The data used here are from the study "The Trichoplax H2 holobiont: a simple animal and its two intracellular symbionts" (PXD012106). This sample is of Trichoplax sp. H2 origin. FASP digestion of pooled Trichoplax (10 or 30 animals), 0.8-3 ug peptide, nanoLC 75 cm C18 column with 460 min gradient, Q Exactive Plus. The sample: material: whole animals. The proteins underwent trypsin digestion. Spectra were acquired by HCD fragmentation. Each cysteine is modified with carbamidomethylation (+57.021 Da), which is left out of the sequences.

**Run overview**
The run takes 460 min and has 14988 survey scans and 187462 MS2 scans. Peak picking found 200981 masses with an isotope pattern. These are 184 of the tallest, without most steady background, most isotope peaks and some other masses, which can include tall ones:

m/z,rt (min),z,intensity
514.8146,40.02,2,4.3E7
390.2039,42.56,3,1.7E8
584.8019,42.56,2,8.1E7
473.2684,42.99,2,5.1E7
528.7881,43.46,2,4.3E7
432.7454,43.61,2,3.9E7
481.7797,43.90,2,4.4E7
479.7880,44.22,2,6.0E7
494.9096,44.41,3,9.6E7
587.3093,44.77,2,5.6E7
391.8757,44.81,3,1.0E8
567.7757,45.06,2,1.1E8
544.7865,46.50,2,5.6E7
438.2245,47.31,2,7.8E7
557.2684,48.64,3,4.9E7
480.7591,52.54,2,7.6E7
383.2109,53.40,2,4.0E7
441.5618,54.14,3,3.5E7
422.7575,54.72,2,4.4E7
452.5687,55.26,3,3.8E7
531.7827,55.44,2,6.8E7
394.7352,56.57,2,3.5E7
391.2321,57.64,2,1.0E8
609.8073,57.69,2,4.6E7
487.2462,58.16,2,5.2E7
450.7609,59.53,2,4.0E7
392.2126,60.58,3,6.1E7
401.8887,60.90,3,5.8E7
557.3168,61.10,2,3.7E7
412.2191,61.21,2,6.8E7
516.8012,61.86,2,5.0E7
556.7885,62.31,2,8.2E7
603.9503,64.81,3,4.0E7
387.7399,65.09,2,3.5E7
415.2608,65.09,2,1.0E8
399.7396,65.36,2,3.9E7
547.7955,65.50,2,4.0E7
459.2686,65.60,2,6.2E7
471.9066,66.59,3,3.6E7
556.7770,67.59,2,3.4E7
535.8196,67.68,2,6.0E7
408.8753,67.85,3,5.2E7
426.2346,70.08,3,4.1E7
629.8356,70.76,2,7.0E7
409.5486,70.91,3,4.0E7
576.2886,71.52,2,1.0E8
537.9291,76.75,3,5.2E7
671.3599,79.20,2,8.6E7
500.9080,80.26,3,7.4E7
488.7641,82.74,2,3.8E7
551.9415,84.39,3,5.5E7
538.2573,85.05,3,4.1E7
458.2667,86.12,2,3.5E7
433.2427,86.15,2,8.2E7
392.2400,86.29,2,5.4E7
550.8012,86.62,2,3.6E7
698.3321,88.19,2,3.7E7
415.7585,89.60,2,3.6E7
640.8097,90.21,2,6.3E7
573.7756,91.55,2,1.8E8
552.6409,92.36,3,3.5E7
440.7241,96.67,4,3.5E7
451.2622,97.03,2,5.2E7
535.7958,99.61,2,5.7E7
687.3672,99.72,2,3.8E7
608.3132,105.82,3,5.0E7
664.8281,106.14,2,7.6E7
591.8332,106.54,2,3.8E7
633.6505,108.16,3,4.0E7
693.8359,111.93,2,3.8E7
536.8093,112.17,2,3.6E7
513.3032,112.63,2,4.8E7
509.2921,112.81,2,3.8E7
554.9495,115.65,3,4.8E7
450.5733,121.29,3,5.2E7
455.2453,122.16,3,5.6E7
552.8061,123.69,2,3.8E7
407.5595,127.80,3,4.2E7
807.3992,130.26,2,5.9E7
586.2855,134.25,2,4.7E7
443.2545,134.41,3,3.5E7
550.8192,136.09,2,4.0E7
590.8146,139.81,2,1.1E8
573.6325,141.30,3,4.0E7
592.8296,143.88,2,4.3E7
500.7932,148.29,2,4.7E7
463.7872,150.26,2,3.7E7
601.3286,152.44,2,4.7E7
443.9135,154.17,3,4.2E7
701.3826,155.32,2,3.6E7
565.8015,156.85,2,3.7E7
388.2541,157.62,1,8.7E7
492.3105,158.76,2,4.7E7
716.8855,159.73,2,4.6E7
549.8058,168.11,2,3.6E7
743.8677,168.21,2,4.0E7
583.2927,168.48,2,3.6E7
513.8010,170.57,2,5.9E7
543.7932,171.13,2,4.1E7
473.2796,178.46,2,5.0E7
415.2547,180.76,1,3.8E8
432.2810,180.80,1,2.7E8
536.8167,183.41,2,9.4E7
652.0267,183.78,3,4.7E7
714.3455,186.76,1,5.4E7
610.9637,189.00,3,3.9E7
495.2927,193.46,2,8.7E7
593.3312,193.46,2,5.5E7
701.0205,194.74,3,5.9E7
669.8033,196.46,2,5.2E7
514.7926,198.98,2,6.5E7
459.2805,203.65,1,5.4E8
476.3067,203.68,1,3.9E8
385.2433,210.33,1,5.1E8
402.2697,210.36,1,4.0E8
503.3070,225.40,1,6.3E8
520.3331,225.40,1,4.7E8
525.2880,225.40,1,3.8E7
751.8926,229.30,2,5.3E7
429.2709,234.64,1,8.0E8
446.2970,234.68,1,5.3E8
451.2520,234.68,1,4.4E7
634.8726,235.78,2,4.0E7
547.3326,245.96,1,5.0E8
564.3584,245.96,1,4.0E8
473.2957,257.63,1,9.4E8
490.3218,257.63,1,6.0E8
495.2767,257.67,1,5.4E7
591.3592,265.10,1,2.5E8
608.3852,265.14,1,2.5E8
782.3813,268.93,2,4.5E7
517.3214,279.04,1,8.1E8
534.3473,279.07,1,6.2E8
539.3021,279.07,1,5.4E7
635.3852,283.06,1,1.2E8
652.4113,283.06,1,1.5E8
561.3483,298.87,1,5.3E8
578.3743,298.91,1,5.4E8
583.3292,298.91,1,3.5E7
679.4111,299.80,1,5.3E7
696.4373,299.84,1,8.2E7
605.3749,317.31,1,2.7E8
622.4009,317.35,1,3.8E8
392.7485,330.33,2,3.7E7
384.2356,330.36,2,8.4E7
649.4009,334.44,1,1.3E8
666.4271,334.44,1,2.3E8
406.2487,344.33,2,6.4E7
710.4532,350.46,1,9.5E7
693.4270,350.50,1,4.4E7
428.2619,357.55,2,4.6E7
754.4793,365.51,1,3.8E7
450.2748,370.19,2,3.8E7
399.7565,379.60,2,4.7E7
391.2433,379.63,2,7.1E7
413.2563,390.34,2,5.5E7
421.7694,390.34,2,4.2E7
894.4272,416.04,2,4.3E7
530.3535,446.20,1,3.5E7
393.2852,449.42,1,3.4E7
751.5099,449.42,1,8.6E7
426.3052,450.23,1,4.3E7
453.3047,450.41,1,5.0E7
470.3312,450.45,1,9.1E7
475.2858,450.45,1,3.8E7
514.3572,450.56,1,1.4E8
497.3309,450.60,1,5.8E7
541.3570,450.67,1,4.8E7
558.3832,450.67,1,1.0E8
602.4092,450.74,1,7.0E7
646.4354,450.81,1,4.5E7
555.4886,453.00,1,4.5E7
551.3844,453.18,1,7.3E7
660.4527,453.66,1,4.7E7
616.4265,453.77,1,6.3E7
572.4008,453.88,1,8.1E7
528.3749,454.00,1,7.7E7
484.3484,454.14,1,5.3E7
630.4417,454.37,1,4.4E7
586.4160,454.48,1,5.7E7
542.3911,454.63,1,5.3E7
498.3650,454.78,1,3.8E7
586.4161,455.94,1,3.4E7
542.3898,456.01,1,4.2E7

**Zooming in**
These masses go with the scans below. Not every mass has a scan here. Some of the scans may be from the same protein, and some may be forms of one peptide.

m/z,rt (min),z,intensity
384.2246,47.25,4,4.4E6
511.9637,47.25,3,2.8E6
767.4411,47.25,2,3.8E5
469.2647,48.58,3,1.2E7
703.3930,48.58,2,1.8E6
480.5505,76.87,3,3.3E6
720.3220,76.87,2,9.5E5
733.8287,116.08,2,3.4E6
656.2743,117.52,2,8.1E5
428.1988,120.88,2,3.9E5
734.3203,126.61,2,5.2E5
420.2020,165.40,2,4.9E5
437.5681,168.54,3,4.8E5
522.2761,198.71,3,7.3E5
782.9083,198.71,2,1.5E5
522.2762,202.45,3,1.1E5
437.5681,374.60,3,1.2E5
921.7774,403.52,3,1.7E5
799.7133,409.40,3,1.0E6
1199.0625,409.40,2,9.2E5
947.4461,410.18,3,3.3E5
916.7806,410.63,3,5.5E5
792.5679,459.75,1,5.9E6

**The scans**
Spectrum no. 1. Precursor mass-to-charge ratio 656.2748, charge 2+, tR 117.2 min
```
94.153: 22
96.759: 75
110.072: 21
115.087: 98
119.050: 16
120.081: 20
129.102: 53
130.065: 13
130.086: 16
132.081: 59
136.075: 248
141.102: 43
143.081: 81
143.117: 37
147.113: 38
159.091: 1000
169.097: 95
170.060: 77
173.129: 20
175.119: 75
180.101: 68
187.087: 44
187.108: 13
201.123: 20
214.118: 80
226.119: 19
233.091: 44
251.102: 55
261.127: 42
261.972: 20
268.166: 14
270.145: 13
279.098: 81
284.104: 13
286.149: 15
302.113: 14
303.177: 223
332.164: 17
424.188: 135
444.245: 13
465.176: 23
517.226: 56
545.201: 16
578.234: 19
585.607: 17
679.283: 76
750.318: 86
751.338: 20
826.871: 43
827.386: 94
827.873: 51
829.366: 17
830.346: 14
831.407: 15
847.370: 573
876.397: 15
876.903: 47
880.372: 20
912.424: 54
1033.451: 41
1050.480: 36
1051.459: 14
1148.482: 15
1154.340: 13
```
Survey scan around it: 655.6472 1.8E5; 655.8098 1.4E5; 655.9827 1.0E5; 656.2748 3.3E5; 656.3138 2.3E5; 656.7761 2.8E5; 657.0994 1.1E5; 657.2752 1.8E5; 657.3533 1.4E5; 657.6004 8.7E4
Candidate: YDWPATCDQR (secure)
Labelled peaks: 175.119: y1, 303.177: y2, 578.234: y4, 679.283: y5, 750.318: y6, 847.370: y7, 424.188: y7++, 1033.451: y8, 517.226: y8++, 1148.482: y9, 279.098: b2, 465.176: b3, 286.149: y2-NH3, 829.366: y7-H2O, 830.346: y7-NH3, 251.102: a2, 141.102: int(PA-CO), 169.097: int(PA), 270.145: int(PAT), 302.113: int(DW), 545.201: int(PATCD), 136.075: imm Y, 159.091: imm W

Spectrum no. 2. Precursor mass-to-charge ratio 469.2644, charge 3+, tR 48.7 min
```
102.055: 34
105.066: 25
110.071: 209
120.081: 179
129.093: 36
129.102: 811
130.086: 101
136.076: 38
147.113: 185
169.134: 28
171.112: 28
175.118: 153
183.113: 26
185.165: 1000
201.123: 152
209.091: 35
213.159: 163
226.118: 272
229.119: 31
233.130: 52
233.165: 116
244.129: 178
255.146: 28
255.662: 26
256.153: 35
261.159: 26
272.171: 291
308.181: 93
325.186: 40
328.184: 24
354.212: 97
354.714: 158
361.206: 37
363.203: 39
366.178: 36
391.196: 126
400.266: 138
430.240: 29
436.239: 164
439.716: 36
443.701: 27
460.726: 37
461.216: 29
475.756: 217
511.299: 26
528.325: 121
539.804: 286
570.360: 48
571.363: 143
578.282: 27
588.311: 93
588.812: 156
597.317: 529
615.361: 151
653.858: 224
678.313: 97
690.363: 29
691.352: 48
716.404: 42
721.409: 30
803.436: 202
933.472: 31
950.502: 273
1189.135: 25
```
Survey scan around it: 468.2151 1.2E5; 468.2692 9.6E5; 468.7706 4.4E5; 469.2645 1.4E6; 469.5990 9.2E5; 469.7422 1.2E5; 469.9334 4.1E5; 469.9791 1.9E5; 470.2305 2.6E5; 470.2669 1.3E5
Candidate: VIDKFSTSQKPR (secure)
Labelled peaks: 175.118: y1, 272.171: y2, 400.266: y3, 528.325: y4, 615.361: y5, 308.181: y5++, 716.404: y6, 803.436: y7, 950.502: y8, 475.756: y8++, 539.804: y9++, 597.317: y10++, 653.858: y11++, 436.239: y11+++, 213.159: b2, 328.184: b3, 255.146: y2-NH3, 511.299: y4-NH3, 256.153: y4-NH3++, 933.472: y8-NH3, 588.311: y10-H2O++, 185.165: a2, 201.123: int(ID-CO), 229.119: int(ID), 244.129: int(DK), 354.212: int(QKP), 363.203: int(KFS), 391.196: int(DKF), 120.081: imm F

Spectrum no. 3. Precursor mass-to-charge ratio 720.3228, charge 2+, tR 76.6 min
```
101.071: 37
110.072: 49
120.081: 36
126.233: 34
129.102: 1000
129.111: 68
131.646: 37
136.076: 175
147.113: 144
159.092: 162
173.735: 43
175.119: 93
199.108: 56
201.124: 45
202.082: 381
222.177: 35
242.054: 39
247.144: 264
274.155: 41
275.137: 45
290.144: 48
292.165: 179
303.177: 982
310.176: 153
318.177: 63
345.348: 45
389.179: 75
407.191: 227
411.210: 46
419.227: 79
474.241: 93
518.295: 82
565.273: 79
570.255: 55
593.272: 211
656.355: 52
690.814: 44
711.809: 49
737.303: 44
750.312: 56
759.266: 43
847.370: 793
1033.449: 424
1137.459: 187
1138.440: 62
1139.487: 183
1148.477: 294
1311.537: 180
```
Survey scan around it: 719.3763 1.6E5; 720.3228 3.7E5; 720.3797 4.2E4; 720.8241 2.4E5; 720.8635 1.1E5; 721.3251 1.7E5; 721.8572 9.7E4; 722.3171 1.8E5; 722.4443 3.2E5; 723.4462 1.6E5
Compared with scan 1, this peptide measures about 128.10 Da heavier. The peaks in common include scan 1's y1, y2, y6, y7, y8 and y9. Moved by the same mass: that scan's b2 to 407.191 (b3 here), b3 to 593.272 (b4 here).
Candidate: KYDWPATCDQR (secure)
Labelled peaks: 175.119: y1, 303.177: y2, 750.312: y6, 847.370: y7, 1033.449: y8, 1148.477: y9, 1311.537: y10, 292.165: b2, 407.191: b3, 593.272: b4, 1137.459: b9, 274.155: b2-H2O, 275.137: b2-NH3, 389.179: b3-H2O, 565.273: a4, 711.809: p-NH3++, 101.071: imm Q, 136.076: imm Y, 159.092: imm W

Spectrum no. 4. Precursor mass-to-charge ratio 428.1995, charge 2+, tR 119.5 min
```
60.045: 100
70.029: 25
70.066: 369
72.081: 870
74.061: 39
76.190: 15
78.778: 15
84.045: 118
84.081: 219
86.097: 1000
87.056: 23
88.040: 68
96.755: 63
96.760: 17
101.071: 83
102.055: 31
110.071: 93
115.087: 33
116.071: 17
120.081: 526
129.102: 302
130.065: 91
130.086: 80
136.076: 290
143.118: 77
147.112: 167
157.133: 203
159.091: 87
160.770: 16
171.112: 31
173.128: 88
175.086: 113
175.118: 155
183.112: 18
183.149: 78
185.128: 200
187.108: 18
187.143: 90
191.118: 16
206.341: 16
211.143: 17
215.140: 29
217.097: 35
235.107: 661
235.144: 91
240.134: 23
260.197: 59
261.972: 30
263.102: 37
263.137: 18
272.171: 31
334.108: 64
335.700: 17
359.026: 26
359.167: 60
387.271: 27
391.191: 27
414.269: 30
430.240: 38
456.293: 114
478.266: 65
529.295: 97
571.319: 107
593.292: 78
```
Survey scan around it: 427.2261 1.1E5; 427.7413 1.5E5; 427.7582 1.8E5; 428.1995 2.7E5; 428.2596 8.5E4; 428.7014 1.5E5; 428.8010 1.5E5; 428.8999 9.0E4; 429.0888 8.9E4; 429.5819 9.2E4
Candidate: DFDAM[+15.9949]LK (probable)
Labelled peaks: 147.112: y1, 260.197: y2, 478.266: y4, 593.292: y5, 263.102: b2, 129.102: y1-H2O, 130.086: y1-NH3, 414.269: y4-CH4SO, 529.295: y5-CH4SO, 88.040: a1, 235.107: a2, 334.108: int(DAM[+15.9949]), 84.081: imm K-NH3, 86.097: imm L/I, 120.081: imm F

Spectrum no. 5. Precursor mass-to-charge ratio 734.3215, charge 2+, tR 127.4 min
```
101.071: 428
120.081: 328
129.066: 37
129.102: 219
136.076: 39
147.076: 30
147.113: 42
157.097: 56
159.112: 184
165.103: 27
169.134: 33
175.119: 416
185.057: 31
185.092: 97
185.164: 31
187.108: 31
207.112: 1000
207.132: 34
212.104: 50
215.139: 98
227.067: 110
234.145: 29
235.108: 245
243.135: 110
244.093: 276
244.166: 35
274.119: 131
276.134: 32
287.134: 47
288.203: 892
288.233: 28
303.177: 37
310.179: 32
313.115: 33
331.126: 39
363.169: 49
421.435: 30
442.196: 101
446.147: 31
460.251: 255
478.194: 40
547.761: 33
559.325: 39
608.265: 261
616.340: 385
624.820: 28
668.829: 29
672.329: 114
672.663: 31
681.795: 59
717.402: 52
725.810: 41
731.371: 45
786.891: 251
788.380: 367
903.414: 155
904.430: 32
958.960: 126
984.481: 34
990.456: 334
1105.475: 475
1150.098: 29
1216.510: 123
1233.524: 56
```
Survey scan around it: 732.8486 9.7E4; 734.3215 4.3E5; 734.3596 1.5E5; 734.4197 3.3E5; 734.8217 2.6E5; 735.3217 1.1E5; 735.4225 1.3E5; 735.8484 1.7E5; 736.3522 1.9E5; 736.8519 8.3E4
Candidate: SFQDSN[+0.9840]GDGVGDLR (secure)
Labelled peaks: 175.119: y1, 288.203: y2, 460.251: y4, 559.325: y5, 616.340: y6, 731.371: y7, 788.380: y8, 903.414: y9, 990.456: y10, 1105.475: y11, 1233.524: y12, 235.108: b2, 363.169: b3, 478.194: b4, 1216.510: y12-NH3, 608.265: y12-H2O++, 681.795: y13-H2O++, 207.112: a2, 725.810: p-NH3++, 129.102: int(GV-CO), 157.097: int(GV), 244.093: int(QD), 276.134: int(FQ), 313.115: int(QDS-H2O), 331.126: int(QDS), 101.071: imm Q, 120.081: imm F

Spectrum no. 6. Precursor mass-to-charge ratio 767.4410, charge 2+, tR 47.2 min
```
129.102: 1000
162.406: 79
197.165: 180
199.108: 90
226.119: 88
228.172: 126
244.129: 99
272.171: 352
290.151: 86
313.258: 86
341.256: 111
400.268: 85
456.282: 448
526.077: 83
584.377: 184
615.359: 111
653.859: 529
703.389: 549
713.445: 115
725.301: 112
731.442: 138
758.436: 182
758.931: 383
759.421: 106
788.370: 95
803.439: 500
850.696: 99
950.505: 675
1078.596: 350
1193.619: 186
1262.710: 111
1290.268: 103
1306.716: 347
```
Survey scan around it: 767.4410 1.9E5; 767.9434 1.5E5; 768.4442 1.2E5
Against scan 2, this peptide measures about 128.10 Da heavier. Shared peaks include that scan's y2, y3, y5, y7, y8 and y11++. Shifted by that mass: scan 2's b2 to 341.256 (b3 here), b3 to 456.282 (b4 here).
Candidate: KVIDKFSTSQKPR (secure)
Labelled peaks: 272.171: y2, 400.268: y3, 615.359: y5, 803.439: y7, 950.505: y8, 1078.596: y9, 1193.619: y10, 1306.716: y11, 653.859: y11++, 703.389: y12++, 228.172: b2, 341.256: b3, 456.282: b4, 584.377: b5, 731.442: b6, 1262.710: b11, 713.445: b6-H2O, 313.258: a3, 758.436: p-H2O++, 758.931: p-NH3++, 244.129: int(DK)

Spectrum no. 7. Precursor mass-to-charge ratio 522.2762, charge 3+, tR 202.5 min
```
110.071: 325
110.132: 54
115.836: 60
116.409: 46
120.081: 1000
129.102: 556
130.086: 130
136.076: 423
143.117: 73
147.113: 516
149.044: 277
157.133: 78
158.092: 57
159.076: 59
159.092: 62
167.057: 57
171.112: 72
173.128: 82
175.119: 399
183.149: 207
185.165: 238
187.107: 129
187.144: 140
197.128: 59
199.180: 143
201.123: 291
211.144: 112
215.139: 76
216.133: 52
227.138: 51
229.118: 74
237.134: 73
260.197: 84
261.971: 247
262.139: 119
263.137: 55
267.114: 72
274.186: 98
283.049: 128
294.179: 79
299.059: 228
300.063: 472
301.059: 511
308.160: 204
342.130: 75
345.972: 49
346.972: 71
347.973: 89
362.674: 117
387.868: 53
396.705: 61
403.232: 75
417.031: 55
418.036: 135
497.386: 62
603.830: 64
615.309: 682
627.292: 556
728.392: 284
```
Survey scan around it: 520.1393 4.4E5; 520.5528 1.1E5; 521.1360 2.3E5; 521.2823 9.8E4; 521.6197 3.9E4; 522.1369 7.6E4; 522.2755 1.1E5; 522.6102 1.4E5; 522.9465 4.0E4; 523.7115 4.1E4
Candidate: HVFENPLLPDEVR (secure)
Labelled peaks: 175.119: y1, 274.186: y2, 403.232: y3, 615.309: y5, 308.160: y5++, 728.392: y6, 237.134: b2, 627.292: b5, 362.674: b6++, 158.092: y1-NH3, 342.130: int(PDE), 110.071: imm H, 120.081: imm F

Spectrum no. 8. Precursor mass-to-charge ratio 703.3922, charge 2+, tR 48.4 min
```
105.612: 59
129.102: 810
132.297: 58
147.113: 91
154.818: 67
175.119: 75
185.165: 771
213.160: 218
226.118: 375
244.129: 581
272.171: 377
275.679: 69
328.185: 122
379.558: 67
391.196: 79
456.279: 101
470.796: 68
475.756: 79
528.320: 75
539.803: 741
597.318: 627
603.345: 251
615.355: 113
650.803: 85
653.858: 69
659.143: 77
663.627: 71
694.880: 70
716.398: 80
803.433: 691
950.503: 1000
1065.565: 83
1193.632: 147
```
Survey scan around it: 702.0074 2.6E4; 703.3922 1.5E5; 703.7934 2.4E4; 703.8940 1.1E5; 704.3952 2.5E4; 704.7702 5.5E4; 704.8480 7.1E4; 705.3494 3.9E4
Same neutral mass as scan 2, at another charge and at about the same time. The peaks in common include scan 2's y5, y6, y7, y8, y8++, y9++, y10++ and y11++.
Candidate: VIDKFSTSQKPR (secure)
Labelled peaks: 175.119: y1, 272.171: y2, 528.320: y4, 615.355: y5, 716.398: y6, 803.433: y7, 950.503: y8, 475.756: y8++, 539.803: y9++, 1193.632: y10, 597.318: y10++, 653.858: y11++, 213.160: b2, 328.185: b3, 456.279: b4, 603.345: b5, 185.165: a2, 694.880: p-NH3++, 244.129: int(DK), 391.196: int(DKF)

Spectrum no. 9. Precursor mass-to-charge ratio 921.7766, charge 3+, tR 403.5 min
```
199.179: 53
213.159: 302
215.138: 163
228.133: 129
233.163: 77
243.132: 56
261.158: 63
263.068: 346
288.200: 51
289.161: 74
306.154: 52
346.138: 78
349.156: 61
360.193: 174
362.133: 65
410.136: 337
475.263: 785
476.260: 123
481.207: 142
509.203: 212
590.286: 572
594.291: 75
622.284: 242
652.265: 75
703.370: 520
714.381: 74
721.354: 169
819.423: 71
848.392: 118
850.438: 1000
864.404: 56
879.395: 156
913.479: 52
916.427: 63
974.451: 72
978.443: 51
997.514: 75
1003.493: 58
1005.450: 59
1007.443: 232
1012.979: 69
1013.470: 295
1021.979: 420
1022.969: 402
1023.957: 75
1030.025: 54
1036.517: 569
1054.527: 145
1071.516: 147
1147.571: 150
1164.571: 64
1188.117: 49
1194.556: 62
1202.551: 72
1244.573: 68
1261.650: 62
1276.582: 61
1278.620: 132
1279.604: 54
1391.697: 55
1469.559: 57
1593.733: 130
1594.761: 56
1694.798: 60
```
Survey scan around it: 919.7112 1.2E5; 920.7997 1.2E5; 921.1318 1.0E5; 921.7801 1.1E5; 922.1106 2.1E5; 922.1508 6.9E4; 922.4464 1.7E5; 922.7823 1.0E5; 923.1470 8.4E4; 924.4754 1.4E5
Candidate: LVM[+15.9949]DFVPNHTSDLNQWFIDSVNR (secure)
Labelled peaks: 289.161: y2, 475.263: y4, 590.286: y5, 703.370: y6, 850.438: y7, 1036.517: y8, 1164.571: y9, 1278.620: y10, 1391.697: y11, 1593.733: y13, 1694.798: y14, 916.427: y15++, 1021.979: y17++, 1071.516: y18++, 1202.551: y20++, 213.159: b2, 360.193: b3, 622.284: b5, 721.354: b6, 864.404: b15++, 1012.979: y17-H2O++, 1013.470: y17-NH3++, 594.291: a5, 228.133: int(LN), 233.163: int(FI-CO), 261.158: int(FI), 263.068: int(M[+15.9949]D), 410.136: int(M[+15.9949]DF), 509.203: int(VM[+15.9949]DF), 652.265: int(PNHTSD)

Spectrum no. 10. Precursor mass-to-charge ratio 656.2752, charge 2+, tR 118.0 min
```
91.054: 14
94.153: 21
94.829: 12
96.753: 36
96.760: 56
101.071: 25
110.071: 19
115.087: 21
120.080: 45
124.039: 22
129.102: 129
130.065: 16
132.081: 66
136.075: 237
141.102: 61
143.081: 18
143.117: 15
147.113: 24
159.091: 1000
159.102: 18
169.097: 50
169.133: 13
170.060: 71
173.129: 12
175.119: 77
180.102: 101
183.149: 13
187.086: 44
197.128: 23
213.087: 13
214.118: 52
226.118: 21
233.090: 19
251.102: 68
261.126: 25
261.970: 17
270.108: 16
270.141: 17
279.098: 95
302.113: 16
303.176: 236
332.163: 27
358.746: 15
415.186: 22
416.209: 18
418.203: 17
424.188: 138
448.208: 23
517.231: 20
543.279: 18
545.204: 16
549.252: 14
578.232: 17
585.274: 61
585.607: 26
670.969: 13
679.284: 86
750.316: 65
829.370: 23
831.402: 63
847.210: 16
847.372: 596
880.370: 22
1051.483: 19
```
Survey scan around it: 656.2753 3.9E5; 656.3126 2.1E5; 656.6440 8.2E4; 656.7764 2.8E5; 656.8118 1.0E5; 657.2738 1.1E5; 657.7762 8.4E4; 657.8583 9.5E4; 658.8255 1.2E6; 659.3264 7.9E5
The same precursor as scan 1. Shared peaks include that scan's y1, y2, y4, y5, y6, y7, y7++ and y8++.
Candidate: YDWPATCDQR (secure)
Labelled peaks: 175.119: y1, 303.176: y2, 418.203: y3, 578.232: y4, 679.284: y5, 750.316: y6, 847.372: y7, 424.188: y7++, 517.231: y8++, 279.098: b2, 829.370: y7-H2O, 415.186: y7-H2O++, 251.102: a2, 141.102: int(PA-CO), 169.097: int(PA), 270.141: int(PAT), 302.113: int(DW), 545.204: int(PATCD), 101.071: imm Q, 136.075: imm Y, 159.091: imm W

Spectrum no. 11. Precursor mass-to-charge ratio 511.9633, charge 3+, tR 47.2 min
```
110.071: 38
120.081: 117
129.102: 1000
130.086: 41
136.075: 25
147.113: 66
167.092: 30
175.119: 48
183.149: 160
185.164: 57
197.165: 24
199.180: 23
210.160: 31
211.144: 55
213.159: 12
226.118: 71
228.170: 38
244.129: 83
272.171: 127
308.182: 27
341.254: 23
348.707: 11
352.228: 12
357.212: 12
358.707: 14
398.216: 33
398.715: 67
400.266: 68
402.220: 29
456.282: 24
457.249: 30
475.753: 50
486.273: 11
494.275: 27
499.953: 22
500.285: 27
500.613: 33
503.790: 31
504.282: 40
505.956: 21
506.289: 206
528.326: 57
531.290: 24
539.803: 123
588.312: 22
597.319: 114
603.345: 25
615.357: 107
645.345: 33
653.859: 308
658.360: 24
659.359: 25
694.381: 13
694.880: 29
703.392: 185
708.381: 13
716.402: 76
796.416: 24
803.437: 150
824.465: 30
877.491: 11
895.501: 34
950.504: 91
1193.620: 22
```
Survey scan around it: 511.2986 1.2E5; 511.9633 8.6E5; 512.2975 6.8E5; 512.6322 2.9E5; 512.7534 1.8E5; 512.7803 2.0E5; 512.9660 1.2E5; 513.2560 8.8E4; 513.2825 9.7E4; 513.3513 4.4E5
The same neutral mass as scan 6, in a different charge state and at about the same time. The peaks in common include scan 6's y2, y3, y5, y7, y8, y10, y11++ and y12++.
Candidate: KVIDKFSTSQKPR (secure)
Labelled peaks: 175.119: y1, 272.171: y2, 400.266: y3, 528.326: y4, 615.357: y5, 308.182: y5++, 716.402: y6, 358.707: y6++, 803.437: y7, 402.220: y7++, 950.504: y8, 475.753: y8++, 539.803: y9++, 1193.620: y10, 597.319: y10++, 653.859: y11++, 703.392: y12++, 228.170: b2, 341.254: b3, 456.282: b4, 531.290: y9-NH3++, 588.312: y10-H2O++, 645.345: y11-NH3++, 694.381: y12-H2O++, 694.880: y12-NH3++, 210.160: b2-H2O, 211.144: b2-NH3, 505.956: p-H2O+++, 506.289: p-NH3+++, 185.164: int(VI-CO), 213.159: int(VI), 244.129: int(DK), 357.212: int(IDK), 504.282: int(IDKF), 120.081: imm F

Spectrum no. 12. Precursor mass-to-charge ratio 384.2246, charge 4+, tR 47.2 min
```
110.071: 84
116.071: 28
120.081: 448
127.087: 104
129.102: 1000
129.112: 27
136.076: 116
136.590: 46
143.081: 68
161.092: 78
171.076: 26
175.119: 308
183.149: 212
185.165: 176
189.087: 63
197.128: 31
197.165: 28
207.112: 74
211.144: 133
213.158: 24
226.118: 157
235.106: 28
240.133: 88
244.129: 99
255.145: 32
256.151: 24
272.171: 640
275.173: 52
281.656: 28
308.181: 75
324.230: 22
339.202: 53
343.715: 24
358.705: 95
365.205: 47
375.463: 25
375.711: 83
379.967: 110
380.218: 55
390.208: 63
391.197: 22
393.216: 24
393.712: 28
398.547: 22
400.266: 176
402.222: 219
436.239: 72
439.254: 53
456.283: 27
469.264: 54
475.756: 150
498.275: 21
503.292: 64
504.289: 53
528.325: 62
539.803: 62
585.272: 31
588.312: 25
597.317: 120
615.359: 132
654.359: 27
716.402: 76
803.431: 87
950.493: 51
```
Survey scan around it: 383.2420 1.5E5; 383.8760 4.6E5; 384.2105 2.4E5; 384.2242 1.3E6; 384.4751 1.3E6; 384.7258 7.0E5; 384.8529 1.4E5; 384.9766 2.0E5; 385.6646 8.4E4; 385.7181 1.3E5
Same neutral mass as scan 11, at another charge and at about the same time. Shared peaks include scan 11's y5++, y6, y6++, y7, y7++, y8++, y9++ and y10++.
Candidate: KVIDKFSTSQKPR (secure)
Labelled peaks: 175.119: y1, 272.171: y2, 136.590: y2++, 400.266: y3, 528.325: y4, 615.359: y5, 308.181: y5++, 716.402: y6, 358.705: y6++, 803.431: y7, 402.222: y7++, 475.756: y8++, 539.803: y9++, 597.317: y10++, 398.547: y10+++, 436.239: y11+++, 469.264: y12+++, 456.283: b4, 255.145: y2-NH3, 256.151: y4-NH3++, 393.216: y7-H2O++, 393.712: y7-NH3++, 588.312: y10-H2O++, 211.144: b2-NH3, 324.230: b3-NH3, 439.254: b4-NH3, 379.967: p-NH3++++, 161.092: int(ST-CO), 171.076: int(ST-H2O), 185.165: int(VI-CO), 189.087: int(ST), 207.112: int(FS-CO), 213.158: int(VI), 235.106: int(FS), 244.129: int(DK), 391.197: int(DKF), 120.081: imm F, 129.112: imm R, 380.218: p-NH3++++ M+1

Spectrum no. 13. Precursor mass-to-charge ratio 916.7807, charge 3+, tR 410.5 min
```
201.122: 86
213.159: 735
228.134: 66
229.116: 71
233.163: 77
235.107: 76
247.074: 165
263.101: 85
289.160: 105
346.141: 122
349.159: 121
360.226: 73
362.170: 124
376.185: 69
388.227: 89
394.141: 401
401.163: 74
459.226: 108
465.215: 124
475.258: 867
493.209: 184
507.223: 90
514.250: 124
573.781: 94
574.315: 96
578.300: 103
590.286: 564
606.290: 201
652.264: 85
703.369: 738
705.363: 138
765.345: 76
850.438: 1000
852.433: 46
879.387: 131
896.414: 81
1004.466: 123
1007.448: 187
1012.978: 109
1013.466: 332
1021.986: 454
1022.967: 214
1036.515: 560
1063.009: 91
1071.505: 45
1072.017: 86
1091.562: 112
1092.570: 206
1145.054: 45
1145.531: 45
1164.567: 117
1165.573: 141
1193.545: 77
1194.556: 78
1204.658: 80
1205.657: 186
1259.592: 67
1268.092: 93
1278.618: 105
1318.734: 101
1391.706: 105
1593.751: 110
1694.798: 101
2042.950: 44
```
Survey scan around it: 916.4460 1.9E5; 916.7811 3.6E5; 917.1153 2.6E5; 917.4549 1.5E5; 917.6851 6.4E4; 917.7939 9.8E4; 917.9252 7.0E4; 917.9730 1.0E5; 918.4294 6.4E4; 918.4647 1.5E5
Candidate: LVMDFVPNHTSDLNQWFIDSVNR with an M+1 precursor (secure)
Labelled peaks: 289.160: y2, 388.227: y3, 475.258: y4, 590.286: y5, 703.369: y6, 850.438: y7, 1036.515: y8, 1164.567: y9, 1278.618: y10, 1391.706: y11, 1593.751: y13, 1694.798: y14, 2042.950: y17, 1021.986: y17++, 1071.505: y18++, 1145.054: y19++, 1268.092: y21++, 213.159: b2, 459.226: b4, 606.290: b5, 705.363: b6, 1022.967: b17++, 573.781: y9-H2O++, 1012.978: y17-H2O++, 1013.466: y17-NH3++, 1063.009: y18-NH3++, 1193.545: y20-H2O++, 1259.592: y21-NH3++, 578.300: a5, 201.122: int(DL-CO), 228.134: int(LN), 229.116: int(DL), 235.107: int(DF-CO), 247.074: int(MD), 263.101: int(DF), 346.141: int(VMD), 349.159: int(PNH), 362.170: int(DFV), 376.185: int(FID), 394.141: int(MDF), 493.209: int(VMDF), 652.264: int(PNHTSD), 1165.573: y9 M+1

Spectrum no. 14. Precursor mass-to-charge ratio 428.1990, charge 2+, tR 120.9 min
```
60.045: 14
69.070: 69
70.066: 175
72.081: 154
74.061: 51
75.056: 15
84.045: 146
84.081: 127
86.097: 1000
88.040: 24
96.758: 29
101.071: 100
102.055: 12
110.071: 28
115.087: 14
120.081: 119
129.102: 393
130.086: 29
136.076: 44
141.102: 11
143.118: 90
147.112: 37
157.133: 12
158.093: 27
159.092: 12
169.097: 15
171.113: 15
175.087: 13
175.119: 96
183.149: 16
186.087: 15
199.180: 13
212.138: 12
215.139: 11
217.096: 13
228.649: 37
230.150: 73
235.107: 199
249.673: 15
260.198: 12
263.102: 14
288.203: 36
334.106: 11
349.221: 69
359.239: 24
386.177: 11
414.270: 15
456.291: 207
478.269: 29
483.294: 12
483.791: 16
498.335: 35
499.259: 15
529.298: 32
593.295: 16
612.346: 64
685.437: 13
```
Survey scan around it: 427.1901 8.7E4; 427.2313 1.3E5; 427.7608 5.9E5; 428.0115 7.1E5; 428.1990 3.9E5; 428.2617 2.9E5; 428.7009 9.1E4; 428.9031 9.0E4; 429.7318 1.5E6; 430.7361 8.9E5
The same precursor as scan 4. The peaks in common include that scan's b2, y1, y2, y4 and y5.
Candidate: DFDAM[+15.9949]LK (probable)
Labelled peaks: 147.112: y1, 260.198: y2, 478.269: y4, 593.295: y5, 263.102: b2, 129.102: y1-H2O, 130.086: y1-NH3, 414.270: y4-CH4SO, 529.298: y5-CH4SO, 88.040: a1, 235.107: a2, 334.106: int(DAM[+15.9949]), 84.081: imm K-NH3, 86.097: imm L/I, 120.081: imm F

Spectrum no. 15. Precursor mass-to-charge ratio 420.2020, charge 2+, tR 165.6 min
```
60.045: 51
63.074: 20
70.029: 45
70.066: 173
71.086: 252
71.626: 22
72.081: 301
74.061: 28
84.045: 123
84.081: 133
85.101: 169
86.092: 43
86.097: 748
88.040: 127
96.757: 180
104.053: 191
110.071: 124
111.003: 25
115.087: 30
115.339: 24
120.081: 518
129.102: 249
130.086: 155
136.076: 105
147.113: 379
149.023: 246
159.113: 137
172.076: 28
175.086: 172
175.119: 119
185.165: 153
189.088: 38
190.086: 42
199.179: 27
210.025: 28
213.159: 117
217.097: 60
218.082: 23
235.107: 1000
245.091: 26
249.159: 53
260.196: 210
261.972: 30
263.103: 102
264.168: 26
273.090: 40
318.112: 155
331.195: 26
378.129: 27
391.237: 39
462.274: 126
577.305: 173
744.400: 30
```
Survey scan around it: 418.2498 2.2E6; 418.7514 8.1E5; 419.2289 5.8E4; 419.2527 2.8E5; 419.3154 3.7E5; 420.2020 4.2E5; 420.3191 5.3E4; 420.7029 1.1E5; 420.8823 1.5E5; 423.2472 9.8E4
Relative to scan 14, this peptide measures about 15.99 Da lighter. Recurring here: scan 14's b2, y1 and y2. Shifted by that mass: scan 14's y4 to 462.274, y5 to 577.305.
Candidate: DFDAMLK (secure)
Labelled peaks: 147.113: y1, 260.196: y2, 391.237: y3, 462.274: y4, 577.305: y5, 263.103: b2, 378.129: b3, 129.102: y1-H2O, 130.086: y1-NH3, 245.091: b2-H2O, 88.040: a1, 235.107: a2, 318.112: int(DAM), 84.081: imm K-NH3, 86.097: imm L/I, 104.053: imm M, 120.081: imm F

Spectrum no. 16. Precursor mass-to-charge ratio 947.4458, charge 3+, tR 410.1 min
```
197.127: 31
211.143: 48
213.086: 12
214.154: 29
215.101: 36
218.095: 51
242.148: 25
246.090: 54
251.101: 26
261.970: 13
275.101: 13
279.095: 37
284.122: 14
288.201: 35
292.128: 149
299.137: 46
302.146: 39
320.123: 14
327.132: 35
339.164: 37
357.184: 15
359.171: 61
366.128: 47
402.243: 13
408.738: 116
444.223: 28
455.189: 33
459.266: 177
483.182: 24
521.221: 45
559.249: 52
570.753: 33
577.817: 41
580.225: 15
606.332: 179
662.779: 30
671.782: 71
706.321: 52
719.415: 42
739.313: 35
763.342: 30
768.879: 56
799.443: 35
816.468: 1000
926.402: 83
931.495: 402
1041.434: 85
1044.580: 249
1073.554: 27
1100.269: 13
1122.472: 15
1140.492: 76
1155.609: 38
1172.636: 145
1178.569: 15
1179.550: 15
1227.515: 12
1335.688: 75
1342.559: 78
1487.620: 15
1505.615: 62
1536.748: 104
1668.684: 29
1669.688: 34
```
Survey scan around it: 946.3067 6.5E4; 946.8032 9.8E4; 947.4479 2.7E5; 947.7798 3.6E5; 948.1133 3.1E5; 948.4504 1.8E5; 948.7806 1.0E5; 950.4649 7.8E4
Candidate: SPMKDFGYDVSDYYQIDPLFGNLR (secure)
Labelled peaks: 288.201: y2, 402.243: y3, 459.266: y4, 606.332: y5, 719.415: y6, 816.468: y7, 408.738: y7++, 931.495: y8, 1044.580: y9, 1172.636: y10, 1335.688: y11, 444.223: b4, 559.249: b5, 706.321: b6, 763.342: b7, 926.402: b8, 1041.434: b9, 521.221: b9++, 1140.492: b10, 570.753: b10++, 1227.515: b11, 1342.559: b12, 671.782: b12++, 1505.615: b13, 1668.684: b14, 799.443: y7-NH3, 1155.609: y10-NH3, 577.817: y10-H2O++, 455.189: b8-NH3++, 662.779: b12-H2O++, 1487.620: b13-H2O, 211.143: int(PL), 213.086: int(DP), 214.154: int(QI-CO), 215.101: int(DV), 242.148: int(QI), 251.101: int(YD-CO), 279.095: int(YD), 292.128: int(YQ), 299.137: int(YY-CO), 320.123: int(DFG), 327.132: int(YY), 366.128: int(SDY), 483.182: int(DFGY), 1669.688: b14 M+1

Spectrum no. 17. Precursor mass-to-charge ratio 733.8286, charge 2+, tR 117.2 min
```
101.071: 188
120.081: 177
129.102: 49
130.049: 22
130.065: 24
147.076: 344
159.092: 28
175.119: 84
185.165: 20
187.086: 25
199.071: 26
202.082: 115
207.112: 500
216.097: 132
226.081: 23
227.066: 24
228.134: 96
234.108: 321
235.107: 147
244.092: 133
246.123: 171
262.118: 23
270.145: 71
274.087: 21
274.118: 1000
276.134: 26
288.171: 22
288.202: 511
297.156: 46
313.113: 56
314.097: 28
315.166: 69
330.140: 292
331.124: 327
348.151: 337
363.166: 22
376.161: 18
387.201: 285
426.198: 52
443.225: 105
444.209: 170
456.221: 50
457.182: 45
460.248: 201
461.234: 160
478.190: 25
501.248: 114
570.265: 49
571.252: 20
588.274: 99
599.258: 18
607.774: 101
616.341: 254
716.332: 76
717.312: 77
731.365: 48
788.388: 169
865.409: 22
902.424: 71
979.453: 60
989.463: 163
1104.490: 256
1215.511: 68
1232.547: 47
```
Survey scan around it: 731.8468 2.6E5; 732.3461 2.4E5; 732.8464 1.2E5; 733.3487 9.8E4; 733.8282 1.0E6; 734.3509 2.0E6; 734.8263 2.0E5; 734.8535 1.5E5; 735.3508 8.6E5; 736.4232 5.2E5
Relative to scan 5, this peptide measures about 0.99 Da lighter. Recurring here: that scan's b3, b4, y1, y2, y4, y6, y7 and y8. Shifted by that mass: scan 5's y9 to 902.424, y10 to 989.463, y11 to 1104.490, y12 to 1232.547.
Candidate: SFQDSNGDGVGDLR (secure)
Labelled peaks: 175.119: y1, 288.202: y2, 460.248: y4, 616.341: y6, 731.365: y7, 788.388: y8, 902.424: y9, 989.463: y10, 1104.490: y11, 1232.547: y12, 235.107: b2, 363.166: b3, 478.190: b4, 443.225: y4-NH3, 1215.511: y12-NH3, 607.774: y12-H2O++, 207.112: a2, 313.113: int(QDS-H2O), 331.124: int(QDS), 101.071: imm Q, 120.081: imm F

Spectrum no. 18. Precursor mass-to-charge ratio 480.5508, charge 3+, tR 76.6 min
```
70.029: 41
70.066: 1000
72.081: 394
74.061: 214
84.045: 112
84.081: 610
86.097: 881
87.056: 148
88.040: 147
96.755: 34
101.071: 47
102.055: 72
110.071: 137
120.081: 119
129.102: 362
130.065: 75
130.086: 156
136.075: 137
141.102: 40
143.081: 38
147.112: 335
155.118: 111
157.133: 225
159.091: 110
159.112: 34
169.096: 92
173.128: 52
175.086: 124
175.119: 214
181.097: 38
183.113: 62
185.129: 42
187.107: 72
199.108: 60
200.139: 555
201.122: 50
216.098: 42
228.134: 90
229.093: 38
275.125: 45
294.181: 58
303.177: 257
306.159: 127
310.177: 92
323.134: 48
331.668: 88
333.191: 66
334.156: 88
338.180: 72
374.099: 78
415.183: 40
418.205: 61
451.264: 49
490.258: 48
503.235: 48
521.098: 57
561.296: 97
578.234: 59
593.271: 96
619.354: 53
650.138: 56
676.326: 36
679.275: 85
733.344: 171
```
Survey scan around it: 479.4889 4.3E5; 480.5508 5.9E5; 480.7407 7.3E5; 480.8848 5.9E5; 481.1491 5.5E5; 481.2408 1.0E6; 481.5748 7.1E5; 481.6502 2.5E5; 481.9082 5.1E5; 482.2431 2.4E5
Same neutral mass as scan 3, in a different charge state and at about the same time. Recurring here: scan 3's b4, y1 and y2.
Candidate: KYDWPATCDQR (secure)
Labelled peaks: 175.119: y1, 303.177: y2, 418.205: y3, 578.234: y4, 593.271: b4, 415.183: y7-H2O++, 70.066: imm P, 74.061: imm T, 84.045: imm Q-NH3, 84.081: imm K-NH3, 88.040: imm D, 101.071: imm Q, 136.075: imm Y, 159.091: imm W
Apparently also in the isolation window: NLGDASLDR (2+, m/z 480.74): 228.134: b2, 490.258: y4, 561.296: y5, 676.326: y6, 733.344: y7

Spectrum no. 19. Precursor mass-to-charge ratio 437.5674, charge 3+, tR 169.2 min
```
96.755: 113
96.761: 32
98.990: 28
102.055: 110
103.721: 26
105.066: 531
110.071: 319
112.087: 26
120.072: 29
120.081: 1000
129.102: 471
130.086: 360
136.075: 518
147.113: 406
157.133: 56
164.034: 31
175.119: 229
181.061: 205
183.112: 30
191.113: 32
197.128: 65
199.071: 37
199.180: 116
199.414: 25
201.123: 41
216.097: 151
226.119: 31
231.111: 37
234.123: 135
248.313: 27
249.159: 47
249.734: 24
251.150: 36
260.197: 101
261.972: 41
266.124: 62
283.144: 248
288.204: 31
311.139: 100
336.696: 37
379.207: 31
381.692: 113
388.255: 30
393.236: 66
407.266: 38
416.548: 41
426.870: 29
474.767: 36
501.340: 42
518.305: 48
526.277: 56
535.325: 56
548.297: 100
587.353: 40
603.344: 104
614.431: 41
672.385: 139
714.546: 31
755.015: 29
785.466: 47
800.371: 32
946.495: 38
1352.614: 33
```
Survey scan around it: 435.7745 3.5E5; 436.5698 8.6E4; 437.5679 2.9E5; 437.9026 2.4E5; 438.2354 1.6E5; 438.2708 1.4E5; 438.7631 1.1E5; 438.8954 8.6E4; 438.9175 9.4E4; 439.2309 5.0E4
Candidate: SQFYLHQFLK (secure)
Labelled peaks: 147.113: y1, 260.197: y2, 407.266: y3, 535.325: y4, 672.385: y5, 336.696: y5++, 785.466: y6, 393.236: y6++, 474.767: y7++, 548.297: y8++, 216.097: b2, 129.102: y1-H2O, 130.086: y1-NH3, 518.305: y4-NH3, 199.071: b2-NH3, 251.150: int(LH), 266.124: int(HQ), 283.144: int(FY-CO), 311.139: int(FY), 379.207: int(LHQ), 526.277: int(LHQF), 110.071: imm H, 120.081: imm F, 136.075: imm Y

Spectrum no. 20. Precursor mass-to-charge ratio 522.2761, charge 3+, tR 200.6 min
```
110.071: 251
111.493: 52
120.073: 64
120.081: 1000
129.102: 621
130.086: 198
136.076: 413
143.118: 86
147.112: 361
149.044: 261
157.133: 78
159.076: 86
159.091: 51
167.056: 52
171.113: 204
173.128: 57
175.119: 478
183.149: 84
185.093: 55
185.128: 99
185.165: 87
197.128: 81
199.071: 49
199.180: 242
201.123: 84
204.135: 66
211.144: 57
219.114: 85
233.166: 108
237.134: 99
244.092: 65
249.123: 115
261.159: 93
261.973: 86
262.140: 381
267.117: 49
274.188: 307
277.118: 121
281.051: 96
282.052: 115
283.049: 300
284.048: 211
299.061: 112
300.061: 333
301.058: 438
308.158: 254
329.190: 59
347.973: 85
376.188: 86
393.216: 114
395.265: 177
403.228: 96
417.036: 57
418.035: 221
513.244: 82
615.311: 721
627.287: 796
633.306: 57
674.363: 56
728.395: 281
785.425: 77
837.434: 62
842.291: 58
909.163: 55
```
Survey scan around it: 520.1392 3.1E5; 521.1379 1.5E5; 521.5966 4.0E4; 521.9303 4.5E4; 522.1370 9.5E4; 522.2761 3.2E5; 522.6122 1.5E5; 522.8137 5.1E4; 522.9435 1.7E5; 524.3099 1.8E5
Same precursor as scan 7, but 2 min earlier. Recurring here: scan 7's b2, b5, y1, y2, y3, y5, y5++ and y6.
Candidate: HVFENPLLPDEVR (secure)
Labelled peaks: 175.119: y1, 274.188: y2, 403.228: y3, 615.311: y5, 308.158: y5++, 728.395: y6, 237.134: b2, 513.244: b4, 627.287: b5, 837.434: b7, 376.188: int(VFE), 110.071: imm H, 120.081: imm F

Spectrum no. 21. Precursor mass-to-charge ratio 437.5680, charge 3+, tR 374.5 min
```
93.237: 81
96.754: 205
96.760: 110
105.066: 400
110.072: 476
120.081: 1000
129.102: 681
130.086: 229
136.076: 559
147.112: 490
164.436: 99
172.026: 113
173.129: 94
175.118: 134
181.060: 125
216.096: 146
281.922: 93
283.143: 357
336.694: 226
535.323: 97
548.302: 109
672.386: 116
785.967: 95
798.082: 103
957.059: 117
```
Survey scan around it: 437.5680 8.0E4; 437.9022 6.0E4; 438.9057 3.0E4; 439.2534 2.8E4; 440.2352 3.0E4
Same precursor as scan 19, but 205 min later. Shared peaks include scan 19's b2, y1, y4, y5, y5++ and y8++.
Candidate: SQFYLHQFLK (probable)
Labelled peaks: 147.112: y1, 535.323: y4, 672.386: y5, 336.694: y5++, 548.302: y8++, 216.096: b2, 129.102: y1-H2O, 130.086: y1-NH3, 110.072: imm H, 120.081: imm F, 136.076: imm Y

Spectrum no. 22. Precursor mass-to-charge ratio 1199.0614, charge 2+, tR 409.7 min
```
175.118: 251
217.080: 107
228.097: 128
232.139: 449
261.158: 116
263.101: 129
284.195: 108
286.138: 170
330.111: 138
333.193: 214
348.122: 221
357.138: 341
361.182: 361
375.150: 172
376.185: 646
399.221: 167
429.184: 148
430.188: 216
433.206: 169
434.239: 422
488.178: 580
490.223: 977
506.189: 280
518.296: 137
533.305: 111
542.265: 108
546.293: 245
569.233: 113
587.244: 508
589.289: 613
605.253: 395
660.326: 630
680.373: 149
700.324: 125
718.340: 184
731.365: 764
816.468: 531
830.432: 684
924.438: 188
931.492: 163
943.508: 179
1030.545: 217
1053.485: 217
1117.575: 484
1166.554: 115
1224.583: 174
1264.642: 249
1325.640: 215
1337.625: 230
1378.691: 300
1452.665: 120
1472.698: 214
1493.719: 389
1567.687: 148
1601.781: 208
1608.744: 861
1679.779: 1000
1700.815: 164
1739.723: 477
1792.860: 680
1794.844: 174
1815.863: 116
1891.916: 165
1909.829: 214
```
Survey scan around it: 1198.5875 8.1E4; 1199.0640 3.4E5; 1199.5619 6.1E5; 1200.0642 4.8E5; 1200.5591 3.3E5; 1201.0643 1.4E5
Candidate: DFGYDVSDYYQIDPLFGNLR (probable)
Labelled peaks: 175.118: y1, 816.468: y7, 931.492: y8, 1700.815: y14, 263.101: b2

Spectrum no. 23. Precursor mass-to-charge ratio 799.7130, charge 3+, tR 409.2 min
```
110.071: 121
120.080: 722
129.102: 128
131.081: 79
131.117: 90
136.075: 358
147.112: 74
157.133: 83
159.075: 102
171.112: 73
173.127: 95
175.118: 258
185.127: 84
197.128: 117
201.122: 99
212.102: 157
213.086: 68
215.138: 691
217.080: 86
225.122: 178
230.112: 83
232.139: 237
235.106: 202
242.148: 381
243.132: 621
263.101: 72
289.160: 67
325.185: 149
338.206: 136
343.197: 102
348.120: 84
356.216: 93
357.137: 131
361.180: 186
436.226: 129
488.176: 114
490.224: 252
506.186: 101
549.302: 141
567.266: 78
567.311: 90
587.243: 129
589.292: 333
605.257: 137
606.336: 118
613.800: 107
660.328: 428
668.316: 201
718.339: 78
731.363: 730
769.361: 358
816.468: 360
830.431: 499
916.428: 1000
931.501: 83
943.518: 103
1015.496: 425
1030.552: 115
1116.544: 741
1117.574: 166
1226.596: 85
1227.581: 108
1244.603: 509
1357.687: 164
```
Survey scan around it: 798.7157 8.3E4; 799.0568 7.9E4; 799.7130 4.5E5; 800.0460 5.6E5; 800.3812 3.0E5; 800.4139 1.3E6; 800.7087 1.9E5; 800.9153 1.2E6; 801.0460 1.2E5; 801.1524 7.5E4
Same neutral mass as scan 22, in a different charge state. Shared peaks include that scan's b2, y1, y7 and y8.
Candidate: DFGYDVSDYYQIDPLFGNLR (probable)
Labelled peaks: 175.118: y1, 606.336: y5, 816.468: y7, 931.501: y8, 263.101: b2, 235.106: a2, 120.080: imm F, 136.075: imm Y
Apparently also in the isolation window: EIIQTVFTTMFNR (2+, m/z 800.41): 243.132: b2, 289.160: y2, 356.216: b3, 436.226: y3, 567.266: y4, 668.316: y5, 769.361: y6, 916.428: y7, 1015.496: y8, 1116.544: y9, 1244.603: y10, 1357.687: y11

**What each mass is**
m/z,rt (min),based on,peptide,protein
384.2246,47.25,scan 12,KVIDKFSTSQKPR,Glycosyl hydrolase family 13 catalytic domain-containing protein (B3RKN9)
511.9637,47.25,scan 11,KVIDKFSTSQKPR,Glycosyl hydrolase family 13 catalytic domain-containing protein (B3RKN9)
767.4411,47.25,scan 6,KVIDKFSTSQKPR,Glycosyl hydrolase family 13 catalytic domain-containing protein (B3RKN9)
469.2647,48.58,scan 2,VIDKFSTSQKPR,Glycosyl hydrolase family 13 catalytic domain-containing protein (B3RKN9)
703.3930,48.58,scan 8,VIDKFSTSQKPR,Glycosyl hydrolase family 13 catalytic domain-containing protein (B3RKN9)
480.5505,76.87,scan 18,KYDWPATCDQR,Glycosyl hydrolase family 13 catalytic domain-containing protein (B3RKN9)
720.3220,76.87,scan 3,KYDWPATCDQR,Glycosyl hydrolase family 13 catalytic domain-containing protein (B3RKN9)
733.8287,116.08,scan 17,SFQDSNGDGVGDLR,Glycosyl hydrolase family 13 catalytic domain-containing protein (B3RKN9)
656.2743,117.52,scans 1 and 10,YDWPATCDQR,Glycosyl hydrolase family 13 catalytic domain-containing protein (B3RKN9)
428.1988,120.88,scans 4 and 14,DFDAM[+15.9949]LK,Glycosyl hydrolase family 13 catalytic domain-containing protein (B3RKN9)
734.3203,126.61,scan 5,SFQDSN[+0.9840]GDGVGDLR,Glycosyl hydrolase family 13 catalytic domain-containing protein (B3RKN9)
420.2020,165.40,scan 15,DFDAMLK,Glycosyl hydrolase family 13 catalytic domain-containing protein (B3RKN9)
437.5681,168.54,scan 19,SQFYLHQFLK,Glycosyl hydrolase family 13 catalytic domain-containing protein (B3RKN9)
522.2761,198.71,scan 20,HVFENPLLPDEVR,Glycosyl hydrolase family 13 catalytic domain-containing protein (B3RKN9)
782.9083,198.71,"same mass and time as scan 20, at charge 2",HVFENPLLPDEVR,Glycosyl hydrolase family 13 catalytic domain-containing protein (B3RKN9)
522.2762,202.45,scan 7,HVFENPLLPDEVR,Glycosyl hydrolase family 13 catalytic domain-containing protein (B3RKN9)
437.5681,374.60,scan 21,SQFYLHQFLK,Glycosyl hydrolase family 13 catalytic domain-containing protein (B3RKN9)
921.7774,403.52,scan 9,LVM[+15.9949]DFVPNHTSDLNQWFIDSVNR,Glycosyl hydrolase family 13 catalytic domain-containing protein (B3RKN9)
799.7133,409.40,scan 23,DFGYDVSDYYQIDPLFGNLR,Glycosyl hydrolase family 13 catalytic domain-containing protein (B3RKN9)
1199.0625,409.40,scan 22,DFGYDVSDYYQIDPLFGNLR,Glycosyl hydrolase family 13 catalytic domain-containing protein (B3RKN9)
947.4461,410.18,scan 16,SPMKDFGYDVSDYYQIDPLFGNLR,Glycosyl hydrolase family 13 catalytic domain-containing protein (B3RKN9)
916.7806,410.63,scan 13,LVMDFVPNHTSDLNQWFIDSVNR with an M+1 precursor,Glycosyl hydrolase family 13 catalytic domain-containing protein (B3RKN9)
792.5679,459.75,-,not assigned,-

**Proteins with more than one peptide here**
- Scans 1, 2, 3, 4, 5, 6, 7, 8, 9, 10, 11, 12, 13, 14, 15, 16, 17, 18, 19, 20, 21, 22 and 23: 11 peptides of Glycosyl hydrolase family 13 catalytic domain-containing protein (TRIADDRAFT_52838, B3RKN9, Trichoplax adhaerens). These scans cover residues 76-86, 102-115, 140-170, 179-201, 246-255, 293-305 and 339-351 of its 629 residues.